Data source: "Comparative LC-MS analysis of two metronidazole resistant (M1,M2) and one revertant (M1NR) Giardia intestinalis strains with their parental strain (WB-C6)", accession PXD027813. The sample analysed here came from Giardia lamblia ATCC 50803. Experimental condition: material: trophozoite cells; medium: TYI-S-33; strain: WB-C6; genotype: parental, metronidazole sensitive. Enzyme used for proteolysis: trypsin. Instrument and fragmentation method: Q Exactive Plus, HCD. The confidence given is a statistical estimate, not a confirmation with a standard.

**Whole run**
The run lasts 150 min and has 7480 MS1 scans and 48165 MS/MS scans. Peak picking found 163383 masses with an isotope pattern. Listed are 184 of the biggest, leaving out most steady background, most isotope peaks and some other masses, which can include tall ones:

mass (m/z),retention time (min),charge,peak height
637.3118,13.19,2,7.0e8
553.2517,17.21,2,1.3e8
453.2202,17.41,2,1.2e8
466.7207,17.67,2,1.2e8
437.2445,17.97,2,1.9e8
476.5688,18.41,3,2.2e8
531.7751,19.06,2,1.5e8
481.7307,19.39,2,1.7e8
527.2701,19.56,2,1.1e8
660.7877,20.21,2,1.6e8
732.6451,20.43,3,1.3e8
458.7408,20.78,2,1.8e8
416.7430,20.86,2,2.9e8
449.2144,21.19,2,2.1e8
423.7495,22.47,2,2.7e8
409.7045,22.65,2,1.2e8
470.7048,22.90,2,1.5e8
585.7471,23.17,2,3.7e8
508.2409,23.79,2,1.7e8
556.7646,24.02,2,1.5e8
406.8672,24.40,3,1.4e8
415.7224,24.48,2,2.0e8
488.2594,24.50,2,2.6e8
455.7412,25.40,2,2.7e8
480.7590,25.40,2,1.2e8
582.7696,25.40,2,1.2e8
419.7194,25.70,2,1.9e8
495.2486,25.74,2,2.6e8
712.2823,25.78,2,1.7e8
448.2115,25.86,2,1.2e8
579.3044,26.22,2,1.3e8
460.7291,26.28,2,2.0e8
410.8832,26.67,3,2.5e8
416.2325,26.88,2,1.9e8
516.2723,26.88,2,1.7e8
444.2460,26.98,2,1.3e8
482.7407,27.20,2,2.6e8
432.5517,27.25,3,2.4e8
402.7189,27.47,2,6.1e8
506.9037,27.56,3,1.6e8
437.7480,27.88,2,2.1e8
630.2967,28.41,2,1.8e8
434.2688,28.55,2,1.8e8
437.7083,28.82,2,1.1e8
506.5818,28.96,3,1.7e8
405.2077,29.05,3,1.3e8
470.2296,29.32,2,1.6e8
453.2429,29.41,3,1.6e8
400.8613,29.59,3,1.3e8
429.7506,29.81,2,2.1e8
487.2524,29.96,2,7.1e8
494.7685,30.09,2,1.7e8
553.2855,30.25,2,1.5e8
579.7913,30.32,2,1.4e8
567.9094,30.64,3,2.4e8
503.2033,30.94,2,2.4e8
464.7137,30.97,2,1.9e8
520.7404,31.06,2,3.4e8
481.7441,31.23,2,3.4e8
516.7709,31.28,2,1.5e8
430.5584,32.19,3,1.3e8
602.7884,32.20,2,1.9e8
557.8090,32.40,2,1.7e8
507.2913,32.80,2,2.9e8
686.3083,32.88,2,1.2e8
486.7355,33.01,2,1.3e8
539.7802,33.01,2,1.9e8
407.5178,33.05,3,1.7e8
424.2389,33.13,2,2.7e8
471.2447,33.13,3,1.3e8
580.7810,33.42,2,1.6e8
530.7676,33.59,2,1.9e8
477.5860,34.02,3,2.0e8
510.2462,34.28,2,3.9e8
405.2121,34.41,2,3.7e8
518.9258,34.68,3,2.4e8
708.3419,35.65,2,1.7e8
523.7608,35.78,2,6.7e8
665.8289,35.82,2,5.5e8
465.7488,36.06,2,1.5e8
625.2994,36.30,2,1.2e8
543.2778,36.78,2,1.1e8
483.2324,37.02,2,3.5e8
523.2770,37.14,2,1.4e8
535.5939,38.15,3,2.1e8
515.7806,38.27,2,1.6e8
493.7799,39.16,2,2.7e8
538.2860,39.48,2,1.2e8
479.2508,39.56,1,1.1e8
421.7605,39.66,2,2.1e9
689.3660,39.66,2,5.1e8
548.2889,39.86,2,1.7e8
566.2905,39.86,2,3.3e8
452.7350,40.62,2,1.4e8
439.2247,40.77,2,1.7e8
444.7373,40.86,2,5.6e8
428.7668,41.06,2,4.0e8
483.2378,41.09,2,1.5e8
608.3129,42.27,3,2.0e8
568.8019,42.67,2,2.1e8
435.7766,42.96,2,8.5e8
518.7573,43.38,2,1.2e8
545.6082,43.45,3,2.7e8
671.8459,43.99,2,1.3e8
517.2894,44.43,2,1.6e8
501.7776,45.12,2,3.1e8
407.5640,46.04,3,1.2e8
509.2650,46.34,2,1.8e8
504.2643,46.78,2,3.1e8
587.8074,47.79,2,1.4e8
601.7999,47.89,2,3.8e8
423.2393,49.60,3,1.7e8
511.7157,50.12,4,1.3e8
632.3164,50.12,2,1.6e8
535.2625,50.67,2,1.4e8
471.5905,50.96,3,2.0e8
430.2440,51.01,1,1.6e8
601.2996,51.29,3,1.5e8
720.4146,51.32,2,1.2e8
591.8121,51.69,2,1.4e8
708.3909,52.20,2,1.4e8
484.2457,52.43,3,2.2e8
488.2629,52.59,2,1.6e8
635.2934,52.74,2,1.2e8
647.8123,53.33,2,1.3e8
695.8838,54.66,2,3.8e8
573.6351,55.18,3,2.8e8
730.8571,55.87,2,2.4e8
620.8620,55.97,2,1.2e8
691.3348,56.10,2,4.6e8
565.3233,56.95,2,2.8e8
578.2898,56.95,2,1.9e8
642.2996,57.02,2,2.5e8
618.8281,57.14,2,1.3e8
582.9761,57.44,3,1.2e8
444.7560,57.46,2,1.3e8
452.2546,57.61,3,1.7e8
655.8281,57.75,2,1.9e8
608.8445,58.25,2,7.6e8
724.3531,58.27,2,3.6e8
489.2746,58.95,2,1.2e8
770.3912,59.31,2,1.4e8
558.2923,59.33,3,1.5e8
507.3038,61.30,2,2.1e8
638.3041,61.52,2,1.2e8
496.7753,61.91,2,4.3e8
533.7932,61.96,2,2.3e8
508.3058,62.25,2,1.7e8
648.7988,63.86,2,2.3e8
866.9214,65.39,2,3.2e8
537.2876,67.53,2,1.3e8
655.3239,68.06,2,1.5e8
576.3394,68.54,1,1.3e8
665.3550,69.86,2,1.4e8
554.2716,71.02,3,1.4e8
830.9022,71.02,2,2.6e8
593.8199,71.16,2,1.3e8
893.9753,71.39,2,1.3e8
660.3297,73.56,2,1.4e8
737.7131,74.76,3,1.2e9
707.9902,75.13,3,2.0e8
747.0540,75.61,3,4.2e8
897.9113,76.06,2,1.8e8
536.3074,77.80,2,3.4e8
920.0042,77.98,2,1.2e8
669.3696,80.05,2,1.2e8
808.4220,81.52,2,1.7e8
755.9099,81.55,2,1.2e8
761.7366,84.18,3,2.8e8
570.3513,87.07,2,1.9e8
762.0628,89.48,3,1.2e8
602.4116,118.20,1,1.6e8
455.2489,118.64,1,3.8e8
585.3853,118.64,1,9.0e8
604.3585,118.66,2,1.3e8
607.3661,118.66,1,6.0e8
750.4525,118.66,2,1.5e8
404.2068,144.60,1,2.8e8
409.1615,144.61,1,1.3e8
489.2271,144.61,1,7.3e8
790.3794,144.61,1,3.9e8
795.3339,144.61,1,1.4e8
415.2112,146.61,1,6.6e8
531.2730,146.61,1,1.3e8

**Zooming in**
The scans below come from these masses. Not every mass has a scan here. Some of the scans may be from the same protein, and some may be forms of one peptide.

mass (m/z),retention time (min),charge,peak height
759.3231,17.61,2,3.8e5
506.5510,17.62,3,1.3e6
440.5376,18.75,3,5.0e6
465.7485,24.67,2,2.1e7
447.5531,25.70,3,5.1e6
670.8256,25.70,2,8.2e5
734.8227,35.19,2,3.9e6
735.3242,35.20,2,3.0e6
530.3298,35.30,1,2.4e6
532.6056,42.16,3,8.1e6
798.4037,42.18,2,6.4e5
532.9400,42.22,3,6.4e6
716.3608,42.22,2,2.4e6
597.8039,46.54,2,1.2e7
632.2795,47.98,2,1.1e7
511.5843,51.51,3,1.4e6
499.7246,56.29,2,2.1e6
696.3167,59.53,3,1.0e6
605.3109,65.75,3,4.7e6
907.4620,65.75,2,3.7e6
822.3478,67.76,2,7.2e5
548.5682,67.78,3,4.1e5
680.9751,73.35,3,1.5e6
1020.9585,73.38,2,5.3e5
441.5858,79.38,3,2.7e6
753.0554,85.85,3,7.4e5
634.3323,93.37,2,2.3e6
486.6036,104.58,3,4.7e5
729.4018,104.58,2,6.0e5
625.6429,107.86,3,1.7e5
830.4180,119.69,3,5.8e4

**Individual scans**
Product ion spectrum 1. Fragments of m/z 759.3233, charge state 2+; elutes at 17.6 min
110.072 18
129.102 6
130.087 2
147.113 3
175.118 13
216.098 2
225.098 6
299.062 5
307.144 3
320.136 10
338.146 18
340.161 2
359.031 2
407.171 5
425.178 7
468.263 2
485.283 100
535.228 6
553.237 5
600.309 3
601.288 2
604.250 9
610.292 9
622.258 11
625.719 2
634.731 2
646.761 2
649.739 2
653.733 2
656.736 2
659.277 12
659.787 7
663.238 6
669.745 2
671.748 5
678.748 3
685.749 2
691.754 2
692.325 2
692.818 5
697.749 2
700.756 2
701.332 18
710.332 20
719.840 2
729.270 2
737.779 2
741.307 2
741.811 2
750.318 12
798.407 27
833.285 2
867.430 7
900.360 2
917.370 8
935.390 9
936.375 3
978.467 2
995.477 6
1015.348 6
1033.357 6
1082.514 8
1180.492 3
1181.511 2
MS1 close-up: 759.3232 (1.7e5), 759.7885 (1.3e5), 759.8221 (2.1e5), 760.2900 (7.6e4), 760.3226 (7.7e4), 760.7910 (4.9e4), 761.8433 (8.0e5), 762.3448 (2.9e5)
Hits:
1) EAHSQS[Phospho]PTDPNVR	99%
What each peak is:
110.072  Imm-H
175.118  y1
216.098  internal SQ
225.098  internal HS
320.136  b3-H2O
338.146  b3
407.171  b4-H2O
425.178  b4
485.283  y4
535.228  b5-H2O
553.237  b5
600.309  y5
610.292  y11-H3PO4++
622.258  b6-H3PO4
659.277  y11++
710.332  p-H3PO4++
750.318  p-H2O++
798.407  y7
867.430  y8-H3PO4
935.390  b9-H3PO4
995.477  y9-H3PO4
1015.348  b9-H2O
1033.357  b9
1082.514  y10-H3PO4
1180.492  y10

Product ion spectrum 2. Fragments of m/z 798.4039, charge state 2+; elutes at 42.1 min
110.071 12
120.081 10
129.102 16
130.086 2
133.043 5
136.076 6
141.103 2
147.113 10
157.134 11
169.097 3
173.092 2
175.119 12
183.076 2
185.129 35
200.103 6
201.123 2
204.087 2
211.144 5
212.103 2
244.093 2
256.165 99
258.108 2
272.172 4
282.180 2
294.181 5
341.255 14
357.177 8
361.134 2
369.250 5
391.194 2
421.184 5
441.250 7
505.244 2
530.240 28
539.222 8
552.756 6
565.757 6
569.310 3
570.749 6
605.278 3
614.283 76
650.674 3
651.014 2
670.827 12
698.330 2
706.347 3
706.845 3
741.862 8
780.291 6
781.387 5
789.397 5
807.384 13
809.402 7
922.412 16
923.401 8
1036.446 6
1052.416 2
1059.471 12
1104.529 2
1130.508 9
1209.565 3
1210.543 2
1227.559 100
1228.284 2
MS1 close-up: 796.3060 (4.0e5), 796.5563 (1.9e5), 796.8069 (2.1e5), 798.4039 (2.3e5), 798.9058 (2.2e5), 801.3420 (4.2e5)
Hits:
1) IAALPAHDSSELSER	99%
What each peak is:
110.071  Imm-H
141.103  internal PA-CO
157.134  a2
169.097  internal PA
175.119  y1
185.129  b2
201.123  internal LS
211.144  internal LP
256.165  b3
282.180  internal ALP
341.255  a4
369.250  b4
391.194  y3
421.184  internal PAHD
530.240  y9++
565.757  y10++
605.278  y11-H2O++
614.283  y11++
670.827  y12++
706.347  y13++
706.845  y13++ M+1
741.862  y14++
789.397  p-H2O++
807.384  y7
922.412  y8
1059.471  y9
1130.508  y10
1210.543  y11-NH3
1227.559  y11

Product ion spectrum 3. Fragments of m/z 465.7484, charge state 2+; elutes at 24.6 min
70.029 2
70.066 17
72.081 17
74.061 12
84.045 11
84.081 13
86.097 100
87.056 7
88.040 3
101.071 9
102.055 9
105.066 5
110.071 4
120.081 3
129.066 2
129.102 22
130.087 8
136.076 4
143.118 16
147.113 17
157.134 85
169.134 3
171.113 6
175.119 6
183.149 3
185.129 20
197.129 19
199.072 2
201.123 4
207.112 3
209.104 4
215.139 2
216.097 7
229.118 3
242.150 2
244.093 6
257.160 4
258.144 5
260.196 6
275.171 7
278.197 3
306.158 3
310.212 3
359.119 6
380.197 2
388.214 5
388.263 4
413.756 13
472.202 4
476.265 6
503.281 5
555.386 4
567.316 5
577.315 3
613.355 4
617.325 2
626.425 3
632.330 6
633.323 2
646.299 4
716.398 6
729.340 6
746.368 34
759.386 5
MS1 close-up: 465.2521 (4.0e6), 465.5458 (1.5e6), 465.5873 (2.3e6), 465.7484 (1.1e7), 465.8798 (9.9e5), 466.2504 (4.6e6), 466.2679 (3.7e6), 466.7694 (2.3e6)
Hits:
1) ALNEDLQK	99%
What each peak is:
84.045  Imm-E-H2O
84.081  Imm-K-NH3
86.097  Imm-L/I
87.056  Imm-N
88.040  Imm-D
101.071  Imm-Q
102.055  Imm-E
129.102  y1-H2O
130.087  y1-NH3
147.113  y1
157.134  a2
185.129  b2
201.123  internal DL-CO
216.097  internal NE-CO
229.118  internal DL
242.150  internal LQ
244.093  internal NE
257.160  y2-H2O
258.144  y2-NH3
275.171  y2
359.119  internal NED
388.263  y3
472.202  internal LNED
503.281  y4
632.330  y5
729.340  y6-NH3
746.368  y6

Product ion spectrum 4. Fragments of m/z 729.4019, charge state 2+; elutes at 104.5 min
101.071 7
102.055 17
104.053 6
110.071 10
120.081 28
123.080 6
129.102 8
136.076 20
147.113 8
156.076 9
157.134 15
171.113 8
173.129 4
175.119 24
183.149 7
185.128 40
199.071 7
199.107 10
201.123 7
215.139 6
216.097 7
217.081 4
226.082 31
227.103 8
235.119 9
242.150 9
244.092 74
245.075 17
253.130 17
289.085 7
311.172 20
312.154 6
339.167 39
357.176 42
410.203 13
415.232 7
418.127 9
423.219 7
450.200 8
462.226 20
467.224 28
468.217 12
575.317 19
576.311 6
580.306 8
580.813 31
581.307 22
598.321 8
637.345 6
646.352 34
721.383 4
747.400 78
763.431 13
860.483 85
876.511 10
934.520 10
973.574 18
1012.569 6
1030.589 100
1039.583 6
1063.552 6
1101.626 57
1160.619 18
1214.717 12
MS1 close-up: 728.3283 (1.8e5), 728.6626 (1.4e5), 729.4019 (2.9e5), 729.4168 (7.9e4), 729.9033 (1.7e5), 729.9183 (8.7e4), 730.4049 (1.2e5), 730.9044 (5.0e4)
Hits:
1) ENLAGLLTALSAER	99%
What each peak is:
102.055  a1
157.134  internal LA-CO
171.113  internal GL
173.129  internal LS-CO
175.119  y1
185.128  internal LA
201.123  internal LS
215.139  internal LT
216.097  a2
226.082  b2-H2O
242.150  internal LAG
244.092  b2
339.167  b3-H2O
357.176  b3
410.203  b4-H2O
462.226  y4
467.224  b5-H2O
575.317  y5
580.306  b6-H2O
598.321  b6
646.352  y6
747.400  y7
860.483  y8
973.574  y9
1030.589  y10
1101.626  y11
1214.717  y12

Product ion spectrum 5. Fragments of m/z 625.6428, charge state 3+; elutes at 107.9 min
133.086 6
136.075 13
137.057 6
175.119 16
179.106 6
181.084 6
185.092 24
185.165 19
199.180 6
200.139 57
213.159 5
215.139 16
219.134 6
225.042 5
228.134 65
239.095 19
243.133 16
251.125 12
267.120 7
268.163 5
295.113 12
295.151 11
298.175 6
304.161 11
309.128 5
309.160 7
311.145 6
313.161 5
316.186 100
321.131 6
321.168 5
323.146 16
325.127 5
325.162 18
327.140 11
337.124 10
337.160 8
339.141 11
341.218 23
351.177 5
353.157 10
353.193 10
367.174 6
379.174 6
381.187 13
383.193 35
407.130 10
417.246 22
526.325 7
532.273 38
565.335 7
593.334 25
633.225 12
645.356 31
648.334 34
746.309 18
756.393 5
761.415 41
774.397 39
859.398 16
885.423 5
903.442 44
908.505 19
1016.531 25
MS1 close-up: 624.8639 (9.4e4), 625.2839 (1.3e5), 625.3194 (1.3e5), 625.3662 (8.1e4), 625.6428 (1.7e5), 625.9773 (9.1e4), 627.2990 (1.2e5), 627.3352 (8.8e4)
Hits: no reliable match

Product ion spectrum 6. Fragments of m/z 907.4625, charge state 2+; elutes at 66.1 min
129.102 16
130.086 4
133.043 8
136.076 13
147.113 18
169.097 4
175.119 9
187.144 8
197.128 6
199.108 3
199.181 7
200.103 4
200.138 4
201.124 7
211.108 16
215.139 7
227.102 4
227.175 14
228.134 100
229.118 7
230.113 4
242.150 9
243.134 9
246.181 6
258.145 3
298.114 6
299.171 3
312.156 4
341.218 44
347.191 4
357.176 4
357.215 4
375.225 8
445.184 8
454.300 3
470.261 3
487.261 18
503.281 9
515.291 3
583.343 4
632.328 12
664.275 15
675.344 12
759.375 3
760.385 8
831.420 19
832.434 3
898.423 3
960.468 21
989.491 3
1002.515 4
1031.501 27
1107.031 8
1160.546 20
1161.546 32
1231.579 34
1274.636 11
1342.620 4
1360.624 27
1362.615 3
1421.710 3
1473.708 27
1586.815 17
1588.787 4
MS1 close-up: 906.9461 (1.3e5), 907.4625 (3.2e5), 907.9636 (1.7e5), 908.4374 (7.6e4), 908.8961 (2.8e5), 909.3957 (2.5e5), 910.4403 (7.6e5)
Hits:
1) VQILEAEAEAQEQEVK	99%
What each peak is:
129.102  y1-H2O
130.086  y1-NH3
147.113  y1
199.181  internal IL-CO
200.103  internal AQ
200.138  a2
201.124  internal EV-CO
211.108  b2-NH3
215.139  internal LE-CO
227.175  internal IL
228.134  b2
229.118  internal EV
242.150  internal QI
243.134  internal LE
246.181  y2
341.218  b3
357.176  internal QEV
357.215  y3-H2O
375.225  y3
454.300  b4
503.281  y4
583.343  b5
632.328  y5
760.385  y6
831.420  y7
960.468  y8
1031.501  y9
1160.546  y10
1231.579  y11
1342.620  y12-H2O
1360.624  y12
1473.708  y13

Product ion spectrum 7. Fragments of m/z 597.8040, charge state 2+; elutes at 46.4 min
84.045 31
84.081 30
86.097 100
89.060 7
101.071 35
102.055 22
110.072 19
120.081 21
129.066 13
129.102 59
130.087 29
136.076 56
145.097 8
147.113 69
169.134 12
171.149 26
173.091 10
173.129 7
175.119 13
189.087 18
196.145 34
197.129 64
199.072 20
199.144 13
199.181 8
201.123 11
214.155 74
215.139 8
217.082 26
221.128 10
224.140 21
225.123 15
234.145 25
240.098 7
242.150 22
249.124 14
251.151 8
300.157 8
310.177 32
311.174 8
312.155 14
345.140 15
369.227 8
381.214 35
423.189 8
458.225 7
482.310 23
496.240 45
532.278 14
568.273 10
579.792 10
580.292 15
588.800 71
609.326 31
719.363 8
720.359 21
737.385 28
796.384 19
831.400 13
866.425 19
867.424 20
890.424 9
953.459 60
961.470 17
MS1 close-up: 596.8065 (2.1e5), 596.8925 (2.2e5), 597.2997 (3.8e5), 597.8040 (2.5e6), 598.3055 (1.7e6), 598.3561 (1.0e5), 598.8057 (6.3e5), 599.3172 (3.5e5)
Hits:
1) QLSEQIDAYK	99%
What each peak is:
84.045  Imm-E-H2O
84.081  Imm-K-NH3
86.097  Imm-L/I
101.071  a1
102.055  Imm-E
129.102  y1-H2O
130.087  y1-NH3
136.076  Imm-Y
147.113  y1
173.129  internal LS-CO
189.087  internal SE-CO
199.072  internal SE-H2O
201.123  internal LS
214.155  a2
217.082  internal SE
224.140  b2-H2O
225.123  b2-NH3
242.150  b2
300.157  internal IDA
310.177  y2
311.174  b3-H2O
312.155  b3-NH3
345.140  internal SEQ
381.214  y3
458.225  b4
496.240  y4
568.273  b5-H2O
588.800  p-H2O++
609.326  y5
720.359  y6-NH3
737.385  y6
796.384  b7-H2O
866.425  y7
867.424  b8-H2O
953.459  y8

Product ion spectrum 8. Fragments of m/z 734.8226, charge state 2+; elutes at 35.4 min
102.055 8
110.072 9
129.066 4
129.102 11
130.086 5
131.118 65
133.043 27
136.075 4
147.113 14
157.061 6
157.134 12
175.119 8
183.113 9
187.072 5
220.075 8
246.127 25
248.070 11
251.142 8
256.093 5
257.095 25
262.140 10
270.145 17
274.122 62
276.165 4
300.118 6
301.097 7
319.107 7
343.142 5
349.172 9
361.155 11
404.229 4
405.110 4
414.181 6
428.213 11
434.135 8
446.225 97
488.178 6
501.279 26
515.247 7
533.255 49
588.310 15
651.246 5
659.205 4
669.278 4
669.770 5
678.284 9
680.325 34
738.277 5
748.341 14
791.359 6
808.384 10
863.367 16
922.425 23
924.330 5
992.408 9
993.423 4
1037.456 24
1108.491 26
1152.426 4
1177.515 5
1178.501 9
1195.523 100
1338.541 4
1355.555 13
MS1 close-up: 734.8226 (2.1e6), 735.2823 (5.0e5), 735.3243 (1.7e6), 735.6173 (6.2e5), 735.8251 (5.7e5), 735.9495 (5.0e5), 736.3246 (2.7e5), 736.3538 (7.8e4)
Hits:
1) IC[Carbamidomethyl]SADNQFSPSDK	99%
What each peak is:
129.102  y1-H2O
130.086  y1-NH3
133.043  Imm-C(cam)
147.113  y1
187.072  internal AD
220.075  internal C[Carbamidomethyl]S-CO
246.127  a2
248.070  internal C[Carbamidomethyl]S
262.140  y2
274.122  b2
300.118  internal PSD
301.097  internal C[Carbamidomethyl]SA-H2O
319.107  internal C[Carbamidomethyl]SA
343.142  b3-H2O
349.172  y3
361.155  b3
414.181  b4-H2O
428.213  y4-H2O
434.135  internal C[Carbamidomethyl]SAD
446.225  y4
515.247  y5-H2O
533.255  y5
669.278  y12-H2O++
669.770  y12-NH3++
678.284  y12++
680.325  y6
791.359  y7-NH3
808.384  y7
922.425  y8
1037.456  y9
1108.491  y10
1177.515  y11-H2O
1178.501  y11-NH3
1195.523  y11
1355.555  y12

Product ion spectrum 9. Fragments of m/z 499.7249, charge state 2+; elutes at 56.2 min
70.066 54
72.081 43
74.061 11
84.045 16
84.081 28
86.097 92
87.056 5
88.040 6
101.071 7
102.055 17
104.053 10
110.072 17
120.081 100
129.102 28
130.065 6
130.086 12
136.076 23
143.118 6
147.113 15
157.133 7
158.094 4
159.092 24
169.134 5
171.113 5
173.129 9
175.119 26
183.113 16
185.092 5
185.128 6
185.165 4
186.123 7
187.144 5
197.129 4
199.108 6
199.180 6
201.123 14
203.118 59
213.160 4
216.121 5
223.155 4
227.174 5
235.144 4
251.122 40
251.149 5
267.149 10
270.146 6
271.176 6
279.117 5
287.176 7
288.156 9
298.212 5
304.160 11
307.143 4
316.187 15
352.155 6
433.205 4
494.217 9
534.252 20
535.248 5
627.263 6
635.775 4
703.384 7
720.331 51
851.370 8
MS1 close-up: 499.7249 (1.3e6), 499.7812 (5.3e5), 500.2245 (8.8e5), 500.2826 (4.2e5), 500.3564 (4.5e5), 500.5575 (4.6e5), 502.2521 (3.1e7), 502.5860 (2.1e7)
Hits:
1) FMWTEER	99%
What each peak is:
74.061  Imm-T
84.045  Imm-E-H2O
102.055  Imm-E
104.053  Imm-M
120.081  Imm-F
158.094  y1-NH3
159.092  Imm-W
175.119  y1
251.122  a2
279.117  b2
304.160  y2
352.155  y5-NH3++
433.205  y3
534.252  y4
720.331  y5
851.370  y6

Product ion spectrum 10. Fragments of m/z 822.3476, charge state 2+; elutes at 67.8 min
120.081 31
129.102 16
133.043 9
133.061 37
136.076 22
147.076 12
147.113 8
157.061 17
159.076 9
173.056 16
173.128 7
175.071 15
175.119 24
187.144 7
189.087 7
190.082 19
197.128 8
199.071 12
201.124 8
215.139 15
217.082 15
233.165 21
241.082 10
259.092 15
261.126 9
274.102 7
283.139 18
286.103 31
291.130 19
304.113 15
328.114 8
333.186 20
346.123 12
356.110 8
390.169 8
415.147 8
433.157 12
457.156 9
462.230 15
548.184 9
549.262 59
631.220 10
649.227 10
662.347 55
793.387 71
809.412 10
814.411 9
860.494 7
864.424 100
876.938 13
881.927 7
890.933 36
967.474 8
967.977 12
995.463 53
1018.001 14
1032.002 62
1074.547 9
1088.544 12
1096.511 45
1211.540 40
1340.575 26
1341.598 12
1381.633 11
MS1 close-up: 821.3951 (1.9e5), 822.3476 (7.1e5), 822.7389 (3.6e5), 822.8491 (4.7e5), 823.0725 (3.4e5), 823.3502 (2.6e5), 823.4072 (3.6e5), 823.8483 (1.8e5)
Hits:
1) SSEEDTMAMLSESAR	99%
What each peak is:
147.076  a2
157.061  b2-H2O
159.076  internal SA
173.128  internal LS-CO
175.071  b2
175.119  y1
189.087  internal SE-CO
199.071  internal SE-H2O
201.124  internal LS
217.082  internal SE
241.082  internal EE-H2O
259.092  internal EE
286.103  b3-H2O
304.113  b3
328.114  internal SEE-H2O
333.186  y3
346.123  internal SEE
415.147  b4-H2O
433.157  b4
462.230  y4
548.184  b5
549.262  y5
631.220  b6-H2O
649.227  b6
662.347  y6
793.387  y7
864.424  y8
995.463  y9
1096.511  y10
1211.540  y11
1340.575  y12

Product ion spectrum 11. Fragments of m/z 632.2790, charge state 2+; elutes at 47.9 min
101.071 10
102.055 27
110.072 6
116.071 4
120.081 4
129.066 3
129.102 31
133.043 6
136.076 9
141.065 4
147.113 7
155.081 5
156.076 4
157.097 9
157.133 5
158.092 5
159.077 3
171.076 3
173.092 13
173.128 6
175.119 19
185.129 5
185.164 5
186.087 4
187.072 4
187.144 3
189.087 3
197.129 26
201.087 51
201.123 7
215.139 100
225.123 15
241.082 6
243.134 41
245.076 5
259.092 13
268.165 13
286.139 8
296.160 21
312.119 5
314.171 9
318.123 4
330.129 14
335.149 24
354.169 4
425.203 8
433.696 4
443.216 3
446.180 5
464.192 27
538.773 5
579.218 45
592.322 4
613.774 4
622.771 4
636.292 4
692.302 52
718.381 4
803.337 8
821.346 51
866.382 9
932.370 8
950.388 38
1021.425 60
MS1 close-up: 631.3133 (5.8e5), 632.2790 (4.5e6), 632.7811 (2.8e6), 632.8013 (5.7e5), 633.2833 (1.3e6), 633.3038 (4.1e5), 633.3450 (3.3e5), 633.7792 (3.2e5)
Hits:
1) ELAEELDEC[Carbamidomethyl]R	99%
What each peak is:
102.055  a1
133.043  Imm-C(cam)
157.133  internal LA-CO
158.092  y1-NH3
173.092  internal AE-CO
175.119  y1
185.129  internal LA
201.087  internal AE
215.139  a2
225.123  b2-H2O
241.082  internal EE-H2O
243.134  b2
245.076  internal DE
259.092  internal EE
296.160  b3-H2O
312.119  internal AEE-H2O
314.171  b3
318.123  y2-NH3
330.129  internal AEE
335.149  y2
425.203  b4-H2O
443.216  b4
446.180  y3-H2O
464.192  y3
579.218  y4
692.302  y5
803.337  y6-H2O
821.346  y6
932.370  y7-H2O
950.388  y7
1021.425  y8

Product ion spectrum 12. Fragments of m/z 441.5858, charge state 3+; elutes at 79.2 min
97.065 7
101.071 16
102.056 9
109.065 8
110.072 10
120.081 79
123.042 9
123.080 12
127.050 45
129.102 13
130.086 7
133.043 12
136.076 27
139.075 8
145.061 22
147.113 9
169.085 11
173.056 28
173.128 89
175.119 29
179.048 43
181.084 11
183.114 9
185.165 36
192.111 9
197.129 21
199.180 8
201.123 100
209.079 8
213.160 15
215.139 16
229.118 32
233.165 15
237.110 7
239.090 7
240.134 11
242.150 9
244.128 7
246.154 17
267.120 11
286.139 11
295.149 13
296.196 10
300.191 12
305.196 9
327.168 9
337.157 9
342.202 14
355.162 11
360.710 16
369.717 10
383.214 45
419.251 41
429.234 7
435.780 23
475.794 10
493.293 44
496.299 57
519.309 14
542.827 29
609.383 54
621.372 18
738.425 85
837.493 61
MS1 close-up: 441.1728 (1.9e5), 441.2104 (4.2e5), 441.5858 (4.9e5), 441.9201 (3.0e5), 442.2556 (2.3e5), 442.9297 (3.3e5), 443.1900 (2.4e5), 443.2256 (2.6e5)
Hits:
1) GDLSIVEILHAR	99%
What each peak is:
102.056  Imm-E
110.072  Imm-H
145.061  a2
173.056  b2
175.119  y1
192.111  y3++
246.154  y2
286.139  b3
300.191  internal SIV
305.196  y5++
342.202  internal IVE
355.162  b4-H2O
360.710  y6-H2O++
369.717  y6++
383.214  y3
419.251  y7++
429.234  internal DLSI
475.794  y8++
496.299  y4
519.309  y9++
609.383  y5
738.425  y6
837.493  y7

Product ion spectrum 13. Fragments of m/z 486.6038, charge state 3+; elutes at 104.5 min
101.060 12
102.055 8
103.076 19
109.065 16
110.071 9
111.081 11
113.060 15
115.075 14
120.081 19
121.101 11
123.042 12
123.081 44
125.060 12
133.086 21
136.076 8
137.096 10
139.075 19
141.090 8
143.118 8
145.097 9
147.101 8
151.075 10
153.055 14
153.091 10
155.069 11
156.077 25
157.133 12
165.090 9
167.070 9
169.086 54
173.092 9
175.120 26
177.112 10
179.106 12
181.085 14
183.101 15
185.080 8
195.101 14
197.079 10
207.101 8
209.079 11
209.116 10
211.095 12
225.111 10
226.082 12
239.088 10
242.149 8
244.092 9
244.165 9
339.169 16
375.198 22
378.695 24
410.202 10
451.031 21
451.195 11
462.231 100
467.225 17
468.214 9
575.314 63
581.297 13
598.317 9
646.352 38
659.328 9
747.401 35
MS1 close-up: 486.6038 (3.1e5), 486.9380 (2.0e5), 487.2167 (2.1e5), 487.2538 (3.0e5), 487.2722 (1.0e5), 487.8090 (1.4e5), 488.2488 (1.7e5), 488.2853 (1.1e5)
The same neutral mass as scan 4, at another charge and at about the same time. Recurring here: scan 4's b2, b6, y1, y4, y5, y6 and y7.
Hits:
1) ENLAGLLTALSAER	99%
What each peak is:
102.055  a1
175.120  y1
226.082  b2-H2O
242.149  internal LAG
244.092  b2
339.169  b3-H2O
375.198  y3
410.202  b4-H2O
462.231  y4
467.225  b5-H2O
575.314  y5
581.297  b6-NH3
598.317  b6
646.352  y6
747.401  y7

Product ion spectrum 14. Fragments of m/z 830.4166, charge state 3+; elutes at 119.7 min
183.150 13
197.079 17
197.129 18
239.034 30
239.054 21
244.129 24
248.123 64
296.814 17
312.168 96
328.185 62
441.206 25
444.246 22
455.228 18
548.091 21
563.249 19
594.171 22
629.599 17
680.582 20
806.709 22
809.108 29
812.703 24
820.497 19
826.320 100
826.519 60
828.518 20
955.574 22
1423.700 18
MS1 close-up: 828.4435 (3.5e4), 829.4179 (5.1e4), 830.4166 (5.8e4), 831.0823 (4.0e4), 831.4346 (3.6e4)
Hits: no confident match

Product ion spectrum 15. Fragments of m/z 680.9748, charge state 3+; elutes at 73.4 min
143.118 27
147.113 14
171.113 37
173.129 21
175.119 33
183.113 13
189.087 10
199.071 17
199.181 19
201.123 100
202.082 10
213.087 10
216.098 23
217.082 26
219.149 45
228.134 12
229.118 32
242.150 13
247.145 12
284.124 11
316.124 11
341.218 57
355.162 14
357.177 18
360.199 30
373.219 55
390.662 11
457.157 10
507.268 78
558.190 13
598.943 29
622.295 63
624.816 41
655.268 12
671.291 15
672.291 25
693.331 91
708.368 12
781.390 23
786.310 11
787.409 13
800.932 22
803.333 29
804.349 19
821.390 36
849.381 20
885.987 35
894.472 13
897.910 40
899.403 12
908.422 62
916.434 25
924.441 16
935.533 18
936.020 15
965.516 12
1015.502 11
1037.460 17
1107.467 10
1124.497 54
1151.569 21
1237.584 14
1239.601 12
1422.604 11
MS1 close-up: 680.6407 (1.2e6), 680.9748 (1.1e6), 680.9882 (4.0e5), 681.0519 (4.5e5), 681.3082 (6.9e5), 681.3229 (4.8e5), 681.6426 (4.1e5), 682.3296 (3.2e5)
Hits:
1) DLQSNNMLSESQADFGQR as its M+1 isotope	99%
What each peak is:
175.119  y1
189.087  internal SE-CO
199.071  internal SE-H2O
201.123  a2
202.082  internal SN
216.098  internal QS
217.082  internal SE
229.118  b2
242.150  internal LQ
316.124  internal SNN
357.177  b3
360.199  y3
507.268  y4
622.295  y5
655.268  b6-NH3
672.291  b6
693.331  y6
786.310  b7-NH3
803.333  b7
821.390  y7
908.422  y8
1037.460  y9
1107.467  y10-NH3
1124.497  y10
1237.584  y11

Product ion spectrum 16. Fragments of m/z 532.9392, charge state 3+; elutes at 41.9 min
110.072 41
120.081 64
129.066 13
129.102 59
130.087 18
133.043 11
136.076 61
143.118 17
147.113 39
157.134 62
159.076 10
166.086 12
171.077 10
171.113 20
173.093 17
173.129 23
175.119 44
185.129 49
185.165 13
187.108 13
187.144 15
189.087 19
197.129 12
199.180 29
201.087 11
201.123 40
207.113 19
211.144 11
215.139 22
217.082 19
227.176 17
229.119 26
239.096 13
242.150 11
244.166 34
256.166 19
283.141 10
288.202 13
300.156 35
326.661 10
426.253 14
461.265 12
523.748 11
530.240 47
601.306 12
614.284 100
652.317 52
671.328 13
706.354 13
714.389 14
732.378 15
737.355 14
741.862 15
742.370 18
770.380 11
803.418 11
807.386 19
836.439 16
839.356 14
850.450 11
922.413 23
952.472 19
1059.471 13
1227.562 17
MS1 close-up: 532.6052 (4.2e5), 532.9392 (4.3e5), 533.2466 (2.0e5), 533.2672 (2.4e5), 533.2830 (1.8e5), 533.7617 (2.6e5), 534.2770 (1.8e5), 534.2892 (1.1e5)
Hits:
1) IAALPAHDSSELSER as its M+1 isotope	99%
What each peak is:
110.072  Imm-H
157.134  a2
175.119  y1
185.129  b2
256.166  b3
530.240  y9++
614.284  y11++
741.862  y14++
742.370  y14++ M+1
807.386  y7
922.413  y8
1059.471  y9
1227.562  y11

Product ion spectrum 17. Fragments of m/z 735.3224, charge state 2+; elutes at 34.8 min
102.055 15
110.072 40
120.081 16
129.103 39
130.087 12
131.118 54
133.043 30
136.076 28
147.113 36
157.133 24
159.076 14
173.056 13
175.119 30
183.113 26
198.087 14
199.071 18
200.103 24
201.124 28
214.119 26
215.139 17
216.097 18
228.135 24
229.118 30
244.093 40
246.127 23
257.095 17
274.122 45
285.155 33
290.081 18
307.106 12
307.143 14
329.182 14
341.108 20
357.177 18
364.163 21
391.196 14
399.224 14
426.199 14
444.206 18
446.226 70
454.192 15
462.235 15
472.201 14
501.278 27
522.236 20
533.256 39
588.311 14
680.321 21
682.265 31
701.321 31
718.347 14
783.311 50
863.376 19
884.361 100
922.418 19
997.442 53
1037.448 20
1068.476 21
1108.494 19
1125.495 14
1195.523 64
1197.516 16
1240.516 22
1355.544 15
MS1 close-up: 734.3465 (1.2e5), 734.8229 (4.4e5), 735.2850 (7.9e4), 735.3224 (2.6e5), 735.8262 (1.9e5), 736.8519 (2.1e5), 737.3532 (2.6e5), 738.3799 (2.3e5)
Hits:
1) IC[Carbamidomethyl]SADNQFSPSDK as its M+1 isotope	99%
What each peak is:
120.081  Imm-F
129.103  y1-H2O
130.087  y1-NH3
133.043  Imm-C(cam)
147.113  y1
246.127  a2
274.122  b2
446.226  y4
533.256  y5
680.321  y6
922.418  y8
1037.448  y9
1108.494  y10
1195.523  y11
1355.544  y12

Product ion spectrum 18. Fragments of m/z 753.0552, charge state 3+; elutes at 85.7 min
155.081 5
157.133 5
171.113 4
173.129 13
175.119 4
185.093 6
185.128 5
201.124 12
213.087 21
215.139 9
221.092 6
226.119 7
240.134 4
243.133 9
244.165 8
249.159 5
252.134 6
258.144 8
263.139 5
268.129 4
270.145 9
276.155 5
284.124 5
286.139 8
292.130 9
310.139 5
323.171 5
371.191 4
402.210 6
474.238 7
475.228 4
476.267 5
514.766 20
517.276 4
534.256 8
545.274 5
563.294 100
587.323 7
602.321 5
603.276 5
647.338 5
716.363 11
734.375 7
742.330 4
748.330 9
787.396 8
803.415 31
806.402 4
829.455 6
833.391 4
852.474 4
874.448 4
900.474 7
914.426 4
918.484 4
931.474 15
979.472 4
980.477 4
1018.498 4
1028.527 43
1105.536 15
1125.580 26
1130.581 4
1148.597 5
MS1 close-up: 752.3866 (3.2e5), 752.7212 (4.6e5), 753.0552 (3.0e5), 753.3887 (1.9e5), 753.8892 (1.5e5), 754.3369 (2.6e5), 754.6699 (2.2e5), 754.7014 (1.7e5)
Hits:
1) YGALELSIAPDPPGAPTESLEK as its M+2 isotope	99%
What each peak is:
155.081  internal PG
157.133  internal AL-CO
173.129  internal LS-CO
185.093  internal PD-CO
185.128  internal AL
201.124  internal LS
213.087  internal PD
215.139  internal LE-CO
221.092  b2
226.119  internal PGA
243.133  internal LE
252.134  internal PPG
258.144  y2-H2O
270.145  internal APT
276.155  y2
284.124  internal APD
292.130  b3
310.139  internal PDP
323.171  internal PPGA
371.191  internal GALE
402.210  y7++
476.267  y4
514.766  y10++
534.256  b5
563.294  y11++
647.338  b6
716.363  b7-H2O
734.375  b7
803.415  y7
829.455  b8-H2O
874.448  y8
900.474  b9-H2O
931.474  y9
1028.527  y10
1125.580  y11
1130.581  b11

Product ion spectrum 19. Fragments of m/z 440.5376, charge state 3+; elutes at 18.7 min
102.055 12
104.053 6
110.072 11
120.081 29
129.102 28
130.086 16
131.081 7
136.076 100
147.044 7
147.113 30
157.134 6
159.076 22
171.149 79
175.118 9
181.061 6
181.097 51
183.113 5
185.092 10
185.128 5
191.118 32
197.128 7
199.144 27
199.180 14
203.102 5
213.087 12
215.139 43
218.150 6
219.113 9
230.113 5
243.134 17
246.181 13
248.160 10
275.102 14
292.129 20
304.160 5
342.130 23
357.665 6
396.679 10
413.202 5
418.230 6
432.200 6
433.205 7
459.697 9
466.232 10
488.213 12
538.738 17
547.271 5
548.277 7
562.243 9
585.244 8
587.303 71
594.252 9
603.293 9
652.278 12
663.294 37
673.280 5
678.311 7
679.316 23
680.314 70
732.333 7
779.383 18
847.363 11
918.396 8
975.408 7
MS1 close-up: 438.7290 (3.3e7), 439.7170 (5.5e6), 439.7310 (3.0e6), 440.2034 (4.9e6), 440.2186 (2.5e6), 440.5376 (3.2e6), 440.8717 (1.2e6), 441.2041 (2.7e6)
Hits:
1) IETGADEHSMTK as its M+1 isotope	99%
What each peak is:
102.055  Imm-E
104.053  Imm-M
110.072  Imm-H
129.102  y1-H2O
130.086  y1-NH3
147.113  y1
181.097  y3-H2O++
215.139  a2
230.113  internal TGA
243.134  b2
248.160  y2
357.665  y6-H2O++
459.697  y8++
466.232  y4
488.213  y9++
538.738  y10++
594.252  y11-H2O++
603.293  y5
732.333  y6
847.363  y7
918.396  y8
975.408  y9

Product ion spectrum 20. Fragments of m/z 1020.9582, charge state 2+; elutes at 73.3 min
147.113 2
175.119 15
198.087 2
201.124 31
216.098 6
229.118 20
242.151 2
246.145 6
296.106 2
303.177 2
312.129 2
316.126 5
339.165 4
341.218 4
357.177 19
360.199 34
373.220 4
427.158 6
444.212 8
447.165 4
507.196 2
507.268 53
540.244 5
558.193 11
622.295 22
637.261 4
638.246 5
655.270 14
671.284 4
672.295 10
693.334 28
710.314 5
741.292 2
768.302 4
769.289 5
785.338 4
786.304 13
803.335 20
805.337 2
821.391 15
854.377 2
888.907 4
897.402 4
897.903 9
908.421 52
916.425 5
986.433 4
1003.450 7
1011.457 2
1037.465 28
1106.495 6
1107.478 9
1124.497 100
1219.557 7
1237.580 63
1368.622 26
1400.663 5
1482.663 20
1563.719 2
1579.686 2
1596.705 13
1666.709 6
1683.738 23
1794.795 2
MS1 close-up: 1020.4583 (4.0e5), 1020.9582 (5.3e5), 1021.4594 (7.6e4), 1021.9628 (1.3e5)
Hits:
1) DLQSNNMLSESQADFGQR as its M+1 isotope	99%
What each peak is:
175.119  y1
198.087  internal QS-H2O
201.124  a2
216.098  internal QS
229.118  b2
242.151  internal LQ
303.177  y2
316.126  internal SNN
339.165  b3-H2O
357.177  b3
360.199  y3
444.212  b4
447.165  internal SNNM
507.268  y4
540.244  b5-H2O
622.295  y5
655.270  b6-NH3
672.295  b6
693.334  y6
786.304  b7-NH3
803.335  b7
821.391  y7
897.402  y16-H2O++
897.903  y16-H2O++ M+1
908.421  y8
916.425  b8
986.433  b9-NH3
1003.450  b9
1011.457  p-H2O++
1037.465  y9
1106.495  y10-H2O
1107.478  y10-NH3
1124.497  y10
1237.580  y11
1368.622  y12
1482.663  y13
1579.686  y14-NH3
1596.705  y14
1666.709  y15-NH3
1683.738  y15

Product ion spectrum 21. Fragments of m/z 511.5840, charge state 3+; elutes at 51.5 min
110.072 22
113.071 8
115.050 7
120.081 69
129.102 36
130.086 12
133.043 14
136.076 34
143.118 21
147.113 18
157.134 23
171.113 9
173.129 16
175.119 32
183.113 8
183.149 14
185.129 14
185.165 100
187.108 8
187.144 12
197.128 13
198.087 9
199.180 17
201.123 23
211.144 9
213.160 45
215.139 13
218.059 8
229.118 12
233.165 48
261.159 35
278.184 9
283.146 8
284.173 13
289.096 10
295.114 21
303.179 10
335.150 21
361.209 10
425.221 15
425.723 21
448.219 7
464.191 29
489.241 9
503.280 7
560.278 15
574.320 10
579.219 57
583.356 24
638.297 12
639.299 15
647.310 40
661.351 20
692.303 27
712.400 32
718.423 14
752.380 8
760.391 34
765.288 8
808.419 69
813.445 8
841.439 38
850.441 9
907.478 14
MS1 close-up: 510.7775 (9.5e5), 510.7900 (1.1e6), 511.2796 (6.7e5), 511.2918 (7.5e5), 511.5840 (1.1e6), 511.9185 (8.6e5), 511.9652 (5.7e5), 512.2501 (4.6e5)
Relative to scan 11, the neutral mass is about 269.19 Da heavier. Shared peaks include that scan's y1, y2, y3, y4 and y5. Moved by the same mass: that scan's b3 to 583.356 (b5 here), b4 to 712.400 (b6 here).
Hits:
1) LRELAEELDEC[Carbamidomethyl]R	99%
What each peak is:
133.043  Imm-C(cam)
175.119  y1
335.150  y2
464.191  y3
579.219  y4
583.356  b5
692.303  y5
712.400  b6
813.445  a7
841.439  b7

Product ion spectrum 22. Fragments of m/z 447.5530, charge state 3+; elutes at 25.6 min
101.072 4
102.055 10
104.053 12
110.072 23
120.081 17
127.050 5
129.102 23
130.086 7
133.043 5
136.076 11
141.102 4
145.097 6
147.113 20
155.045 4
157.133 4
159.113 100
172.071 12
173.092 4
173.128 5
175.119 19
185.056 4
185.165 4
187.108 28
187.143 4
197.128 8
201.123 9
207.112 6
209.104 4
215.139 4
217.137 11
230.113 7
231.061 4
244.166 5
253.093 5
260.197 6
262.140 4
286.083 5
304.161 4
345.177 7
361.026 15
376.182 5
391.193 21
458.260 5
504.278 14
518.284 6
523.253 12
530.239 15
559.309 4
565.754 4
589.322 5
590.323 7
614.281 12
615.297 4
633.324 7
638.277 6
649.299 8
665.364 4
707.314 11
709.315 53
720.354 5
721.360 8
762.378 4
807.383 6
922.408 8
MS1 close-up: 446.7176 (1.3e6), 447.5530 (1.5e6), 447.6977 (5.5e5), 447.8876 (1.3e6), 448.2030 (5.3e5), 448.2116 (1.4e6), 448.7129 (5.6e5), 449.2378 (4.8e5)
Against scan 2, this peptide measures about 255.16 Da lighter. The peaks in common include that scan's y1, y3, y7, y8, y9++, y10++ and y11++.
Hits:
1) LPAHDSSELSER	99%
What each peak is:
102.055  Imm-E
110.072  Imm-H
175.119  y1
304.161  y2
391.193  y3
504.278  y4
530.239  y9++
565.754  y10++
614.281  y11++
633.324  y5
720.354  y6
807.383  y7
922.408  y8

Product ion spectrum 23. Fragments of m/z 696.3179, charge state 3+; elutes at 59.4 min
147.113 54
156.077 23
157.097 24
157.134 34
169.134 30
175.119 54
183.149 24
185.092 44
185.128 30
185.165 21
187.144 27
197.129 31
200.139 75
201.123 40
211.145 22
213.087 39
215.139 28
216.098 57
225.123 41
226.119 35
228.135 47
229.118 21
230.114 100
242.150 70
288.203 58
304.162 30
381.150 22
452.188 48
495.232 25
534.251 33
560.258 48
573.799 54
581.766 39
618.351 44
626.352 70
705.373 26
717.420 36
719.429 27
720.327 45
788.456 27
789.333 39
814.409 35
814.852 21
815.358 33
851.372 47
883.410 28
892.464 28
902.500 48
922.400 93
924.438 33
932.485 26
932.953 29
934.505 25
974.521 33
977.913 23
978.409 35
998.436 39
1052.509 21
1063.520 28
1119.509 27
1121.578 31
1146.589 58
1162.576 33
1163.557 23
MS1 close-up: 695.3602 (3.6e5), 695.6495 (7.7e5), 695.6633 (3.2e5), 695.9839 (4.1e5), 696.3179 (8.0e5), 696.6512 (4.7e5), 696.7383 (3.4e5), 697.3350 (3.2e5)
Hits:
1) LQSQSNDADKFMWTEER as its M+2 isotope	99%
What each peak is:
175.119  y1
225.123  b2-NH3
242.150  b2
304.162  y2
534.251  y4
720.327  y5
814.852  y13++
815.358  y13++ M+1
851.372  y6
922.400  y15++
977.913  y16-NH3++
978.409  y16-NH3++ M+1
998.436  y7

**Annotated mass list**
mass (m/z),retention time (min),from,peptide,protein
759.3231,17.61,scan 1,EAHSQS[Phospho]PTDPNVR,Ankyrin repeat protein 3 (A0A644EY11)
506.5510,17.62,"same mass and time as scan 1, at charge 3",EAHSQS[Phospho]PTDPNVR,Ankyrin repeat protein 3 (A0A644EY11)
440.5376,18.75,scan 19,IETGADEHSMTK as its M+1 isotope,Ankyrin repeat protein 3 (A0A644EY11)
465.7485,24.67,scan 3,ALNEDLQK,Ankyrin repeat protein 3 (A0A644EY11)
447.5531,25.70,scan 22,LPAHDSSELSER,Ankyrin repeat protein 3 (A0A644EY11)
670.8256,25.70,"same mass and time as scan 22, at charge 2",LPAHDSSELSER,Ankyrin repeat protein 3 (A0A644EY11)
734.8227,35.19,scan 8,IC[Carbamidomethyl]SADNQFSPSDK,Ankyrin repeat protein 3 (A0A644EY11)
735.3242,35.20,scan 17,IC[Carbamidomethyl]SADNQFSPSDK as its M+1 isotope,Ankyrin repeat protein 3 (A0A644EY11)
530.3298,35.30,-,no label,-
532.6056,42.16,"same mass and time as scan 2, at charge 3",IAALPAHDSSELSER,Ankyrin repeat protein 3 (A0A644EY11)
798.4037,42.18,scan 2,IAALPAHDSSELSER,Ankyrin repeat protein 3 (A0A644EY11)
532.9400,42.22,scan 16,IAALPAHDSSELSER as its M+1 isotope,Ankyrin repeat protein 3 (A0A644EY11)
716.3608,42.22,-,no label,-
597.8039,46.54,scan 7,QLSEQIDAYK,Ankyrin repeat protein 3 (A0A644EY11)
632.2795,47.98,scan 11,ELAEELDEC[Carbamidomethyl]R,Ankyrin repeat protein 3 (A0A644EY11)
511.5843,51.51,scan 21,LRELAEELDEC[Carbamidomethyl]R,Ankyrin repeat protein 3 (A0A644EY11)
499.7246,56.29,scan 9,FMWTEER,Ankyrin repeat protein 3 (A0A644EY11)
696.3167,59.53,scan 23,LQSQSNDADKFMWTEER as its M+2 isotope,Ankyrin repeat protein 3 (A0A644EY11)
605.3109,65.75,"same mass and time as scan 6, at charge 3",VQILEAEAEAQEQEVK,Ankyrin repeat protein 3 (A0A644EY11)
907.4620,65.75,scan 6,VQILEAEAEAQEQEVK,Ankyrin repeat protein 3 (A0A644EY11)
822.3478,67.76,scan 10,SSEEDTMAMLSESAR,Ankyrin repeat protein 3 (A0A644EY11)
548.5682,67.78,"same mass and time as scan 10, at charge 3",SSEEDTMAMLSESAR,Ankyrin repeat protein 3 (A0A644EY11)
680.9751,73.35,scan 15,DLQSNNMLSESQADFGQR as its M+1 isotope,Ankyrin repeat protein 3 (A0A644EY11)
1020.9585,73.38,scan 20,DLQSNNMLSESQADFGQR as its M+1 isotope,Ankyrin repeat protein 3 (A0A644EY11)
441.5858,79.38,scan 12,GDLSIVEILHAR,Ankyrin repeat protein 3 (A0A644EY11)
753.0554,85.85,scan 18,YGALELSIAPDPPGAPTESLEK as its M+2 isotope,Ankyrin repeat protein 3 (A0A644EY11)
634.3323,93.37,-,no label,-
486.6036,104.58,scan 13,ENLAGLLTALSAER,Ankyrin repeat protein 3 (A0A644EY11)
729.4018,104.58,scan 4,ENLAGLLTALSAER,Ankyrin repeat protein 3 (A0A644EY11)
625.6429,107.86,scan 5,no label,-
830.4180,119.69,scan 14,no label,-

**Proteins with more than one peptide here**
- Scans 1, 2, 3, 4, 6, 7, 8, 9, 10, 11, 12, 13, 15, 16, 17, 18, 19, 20, 21, 22 and 23: 17 peptides of Ankyrin repeat protein 3 (GL50803_0061564, A0A644EY11). These scans cover residues 140-151, 181-195, 329-368, 379-393, 411-420, 433-470, 478-508, 522-537 and 550-569 of its 1832 residues.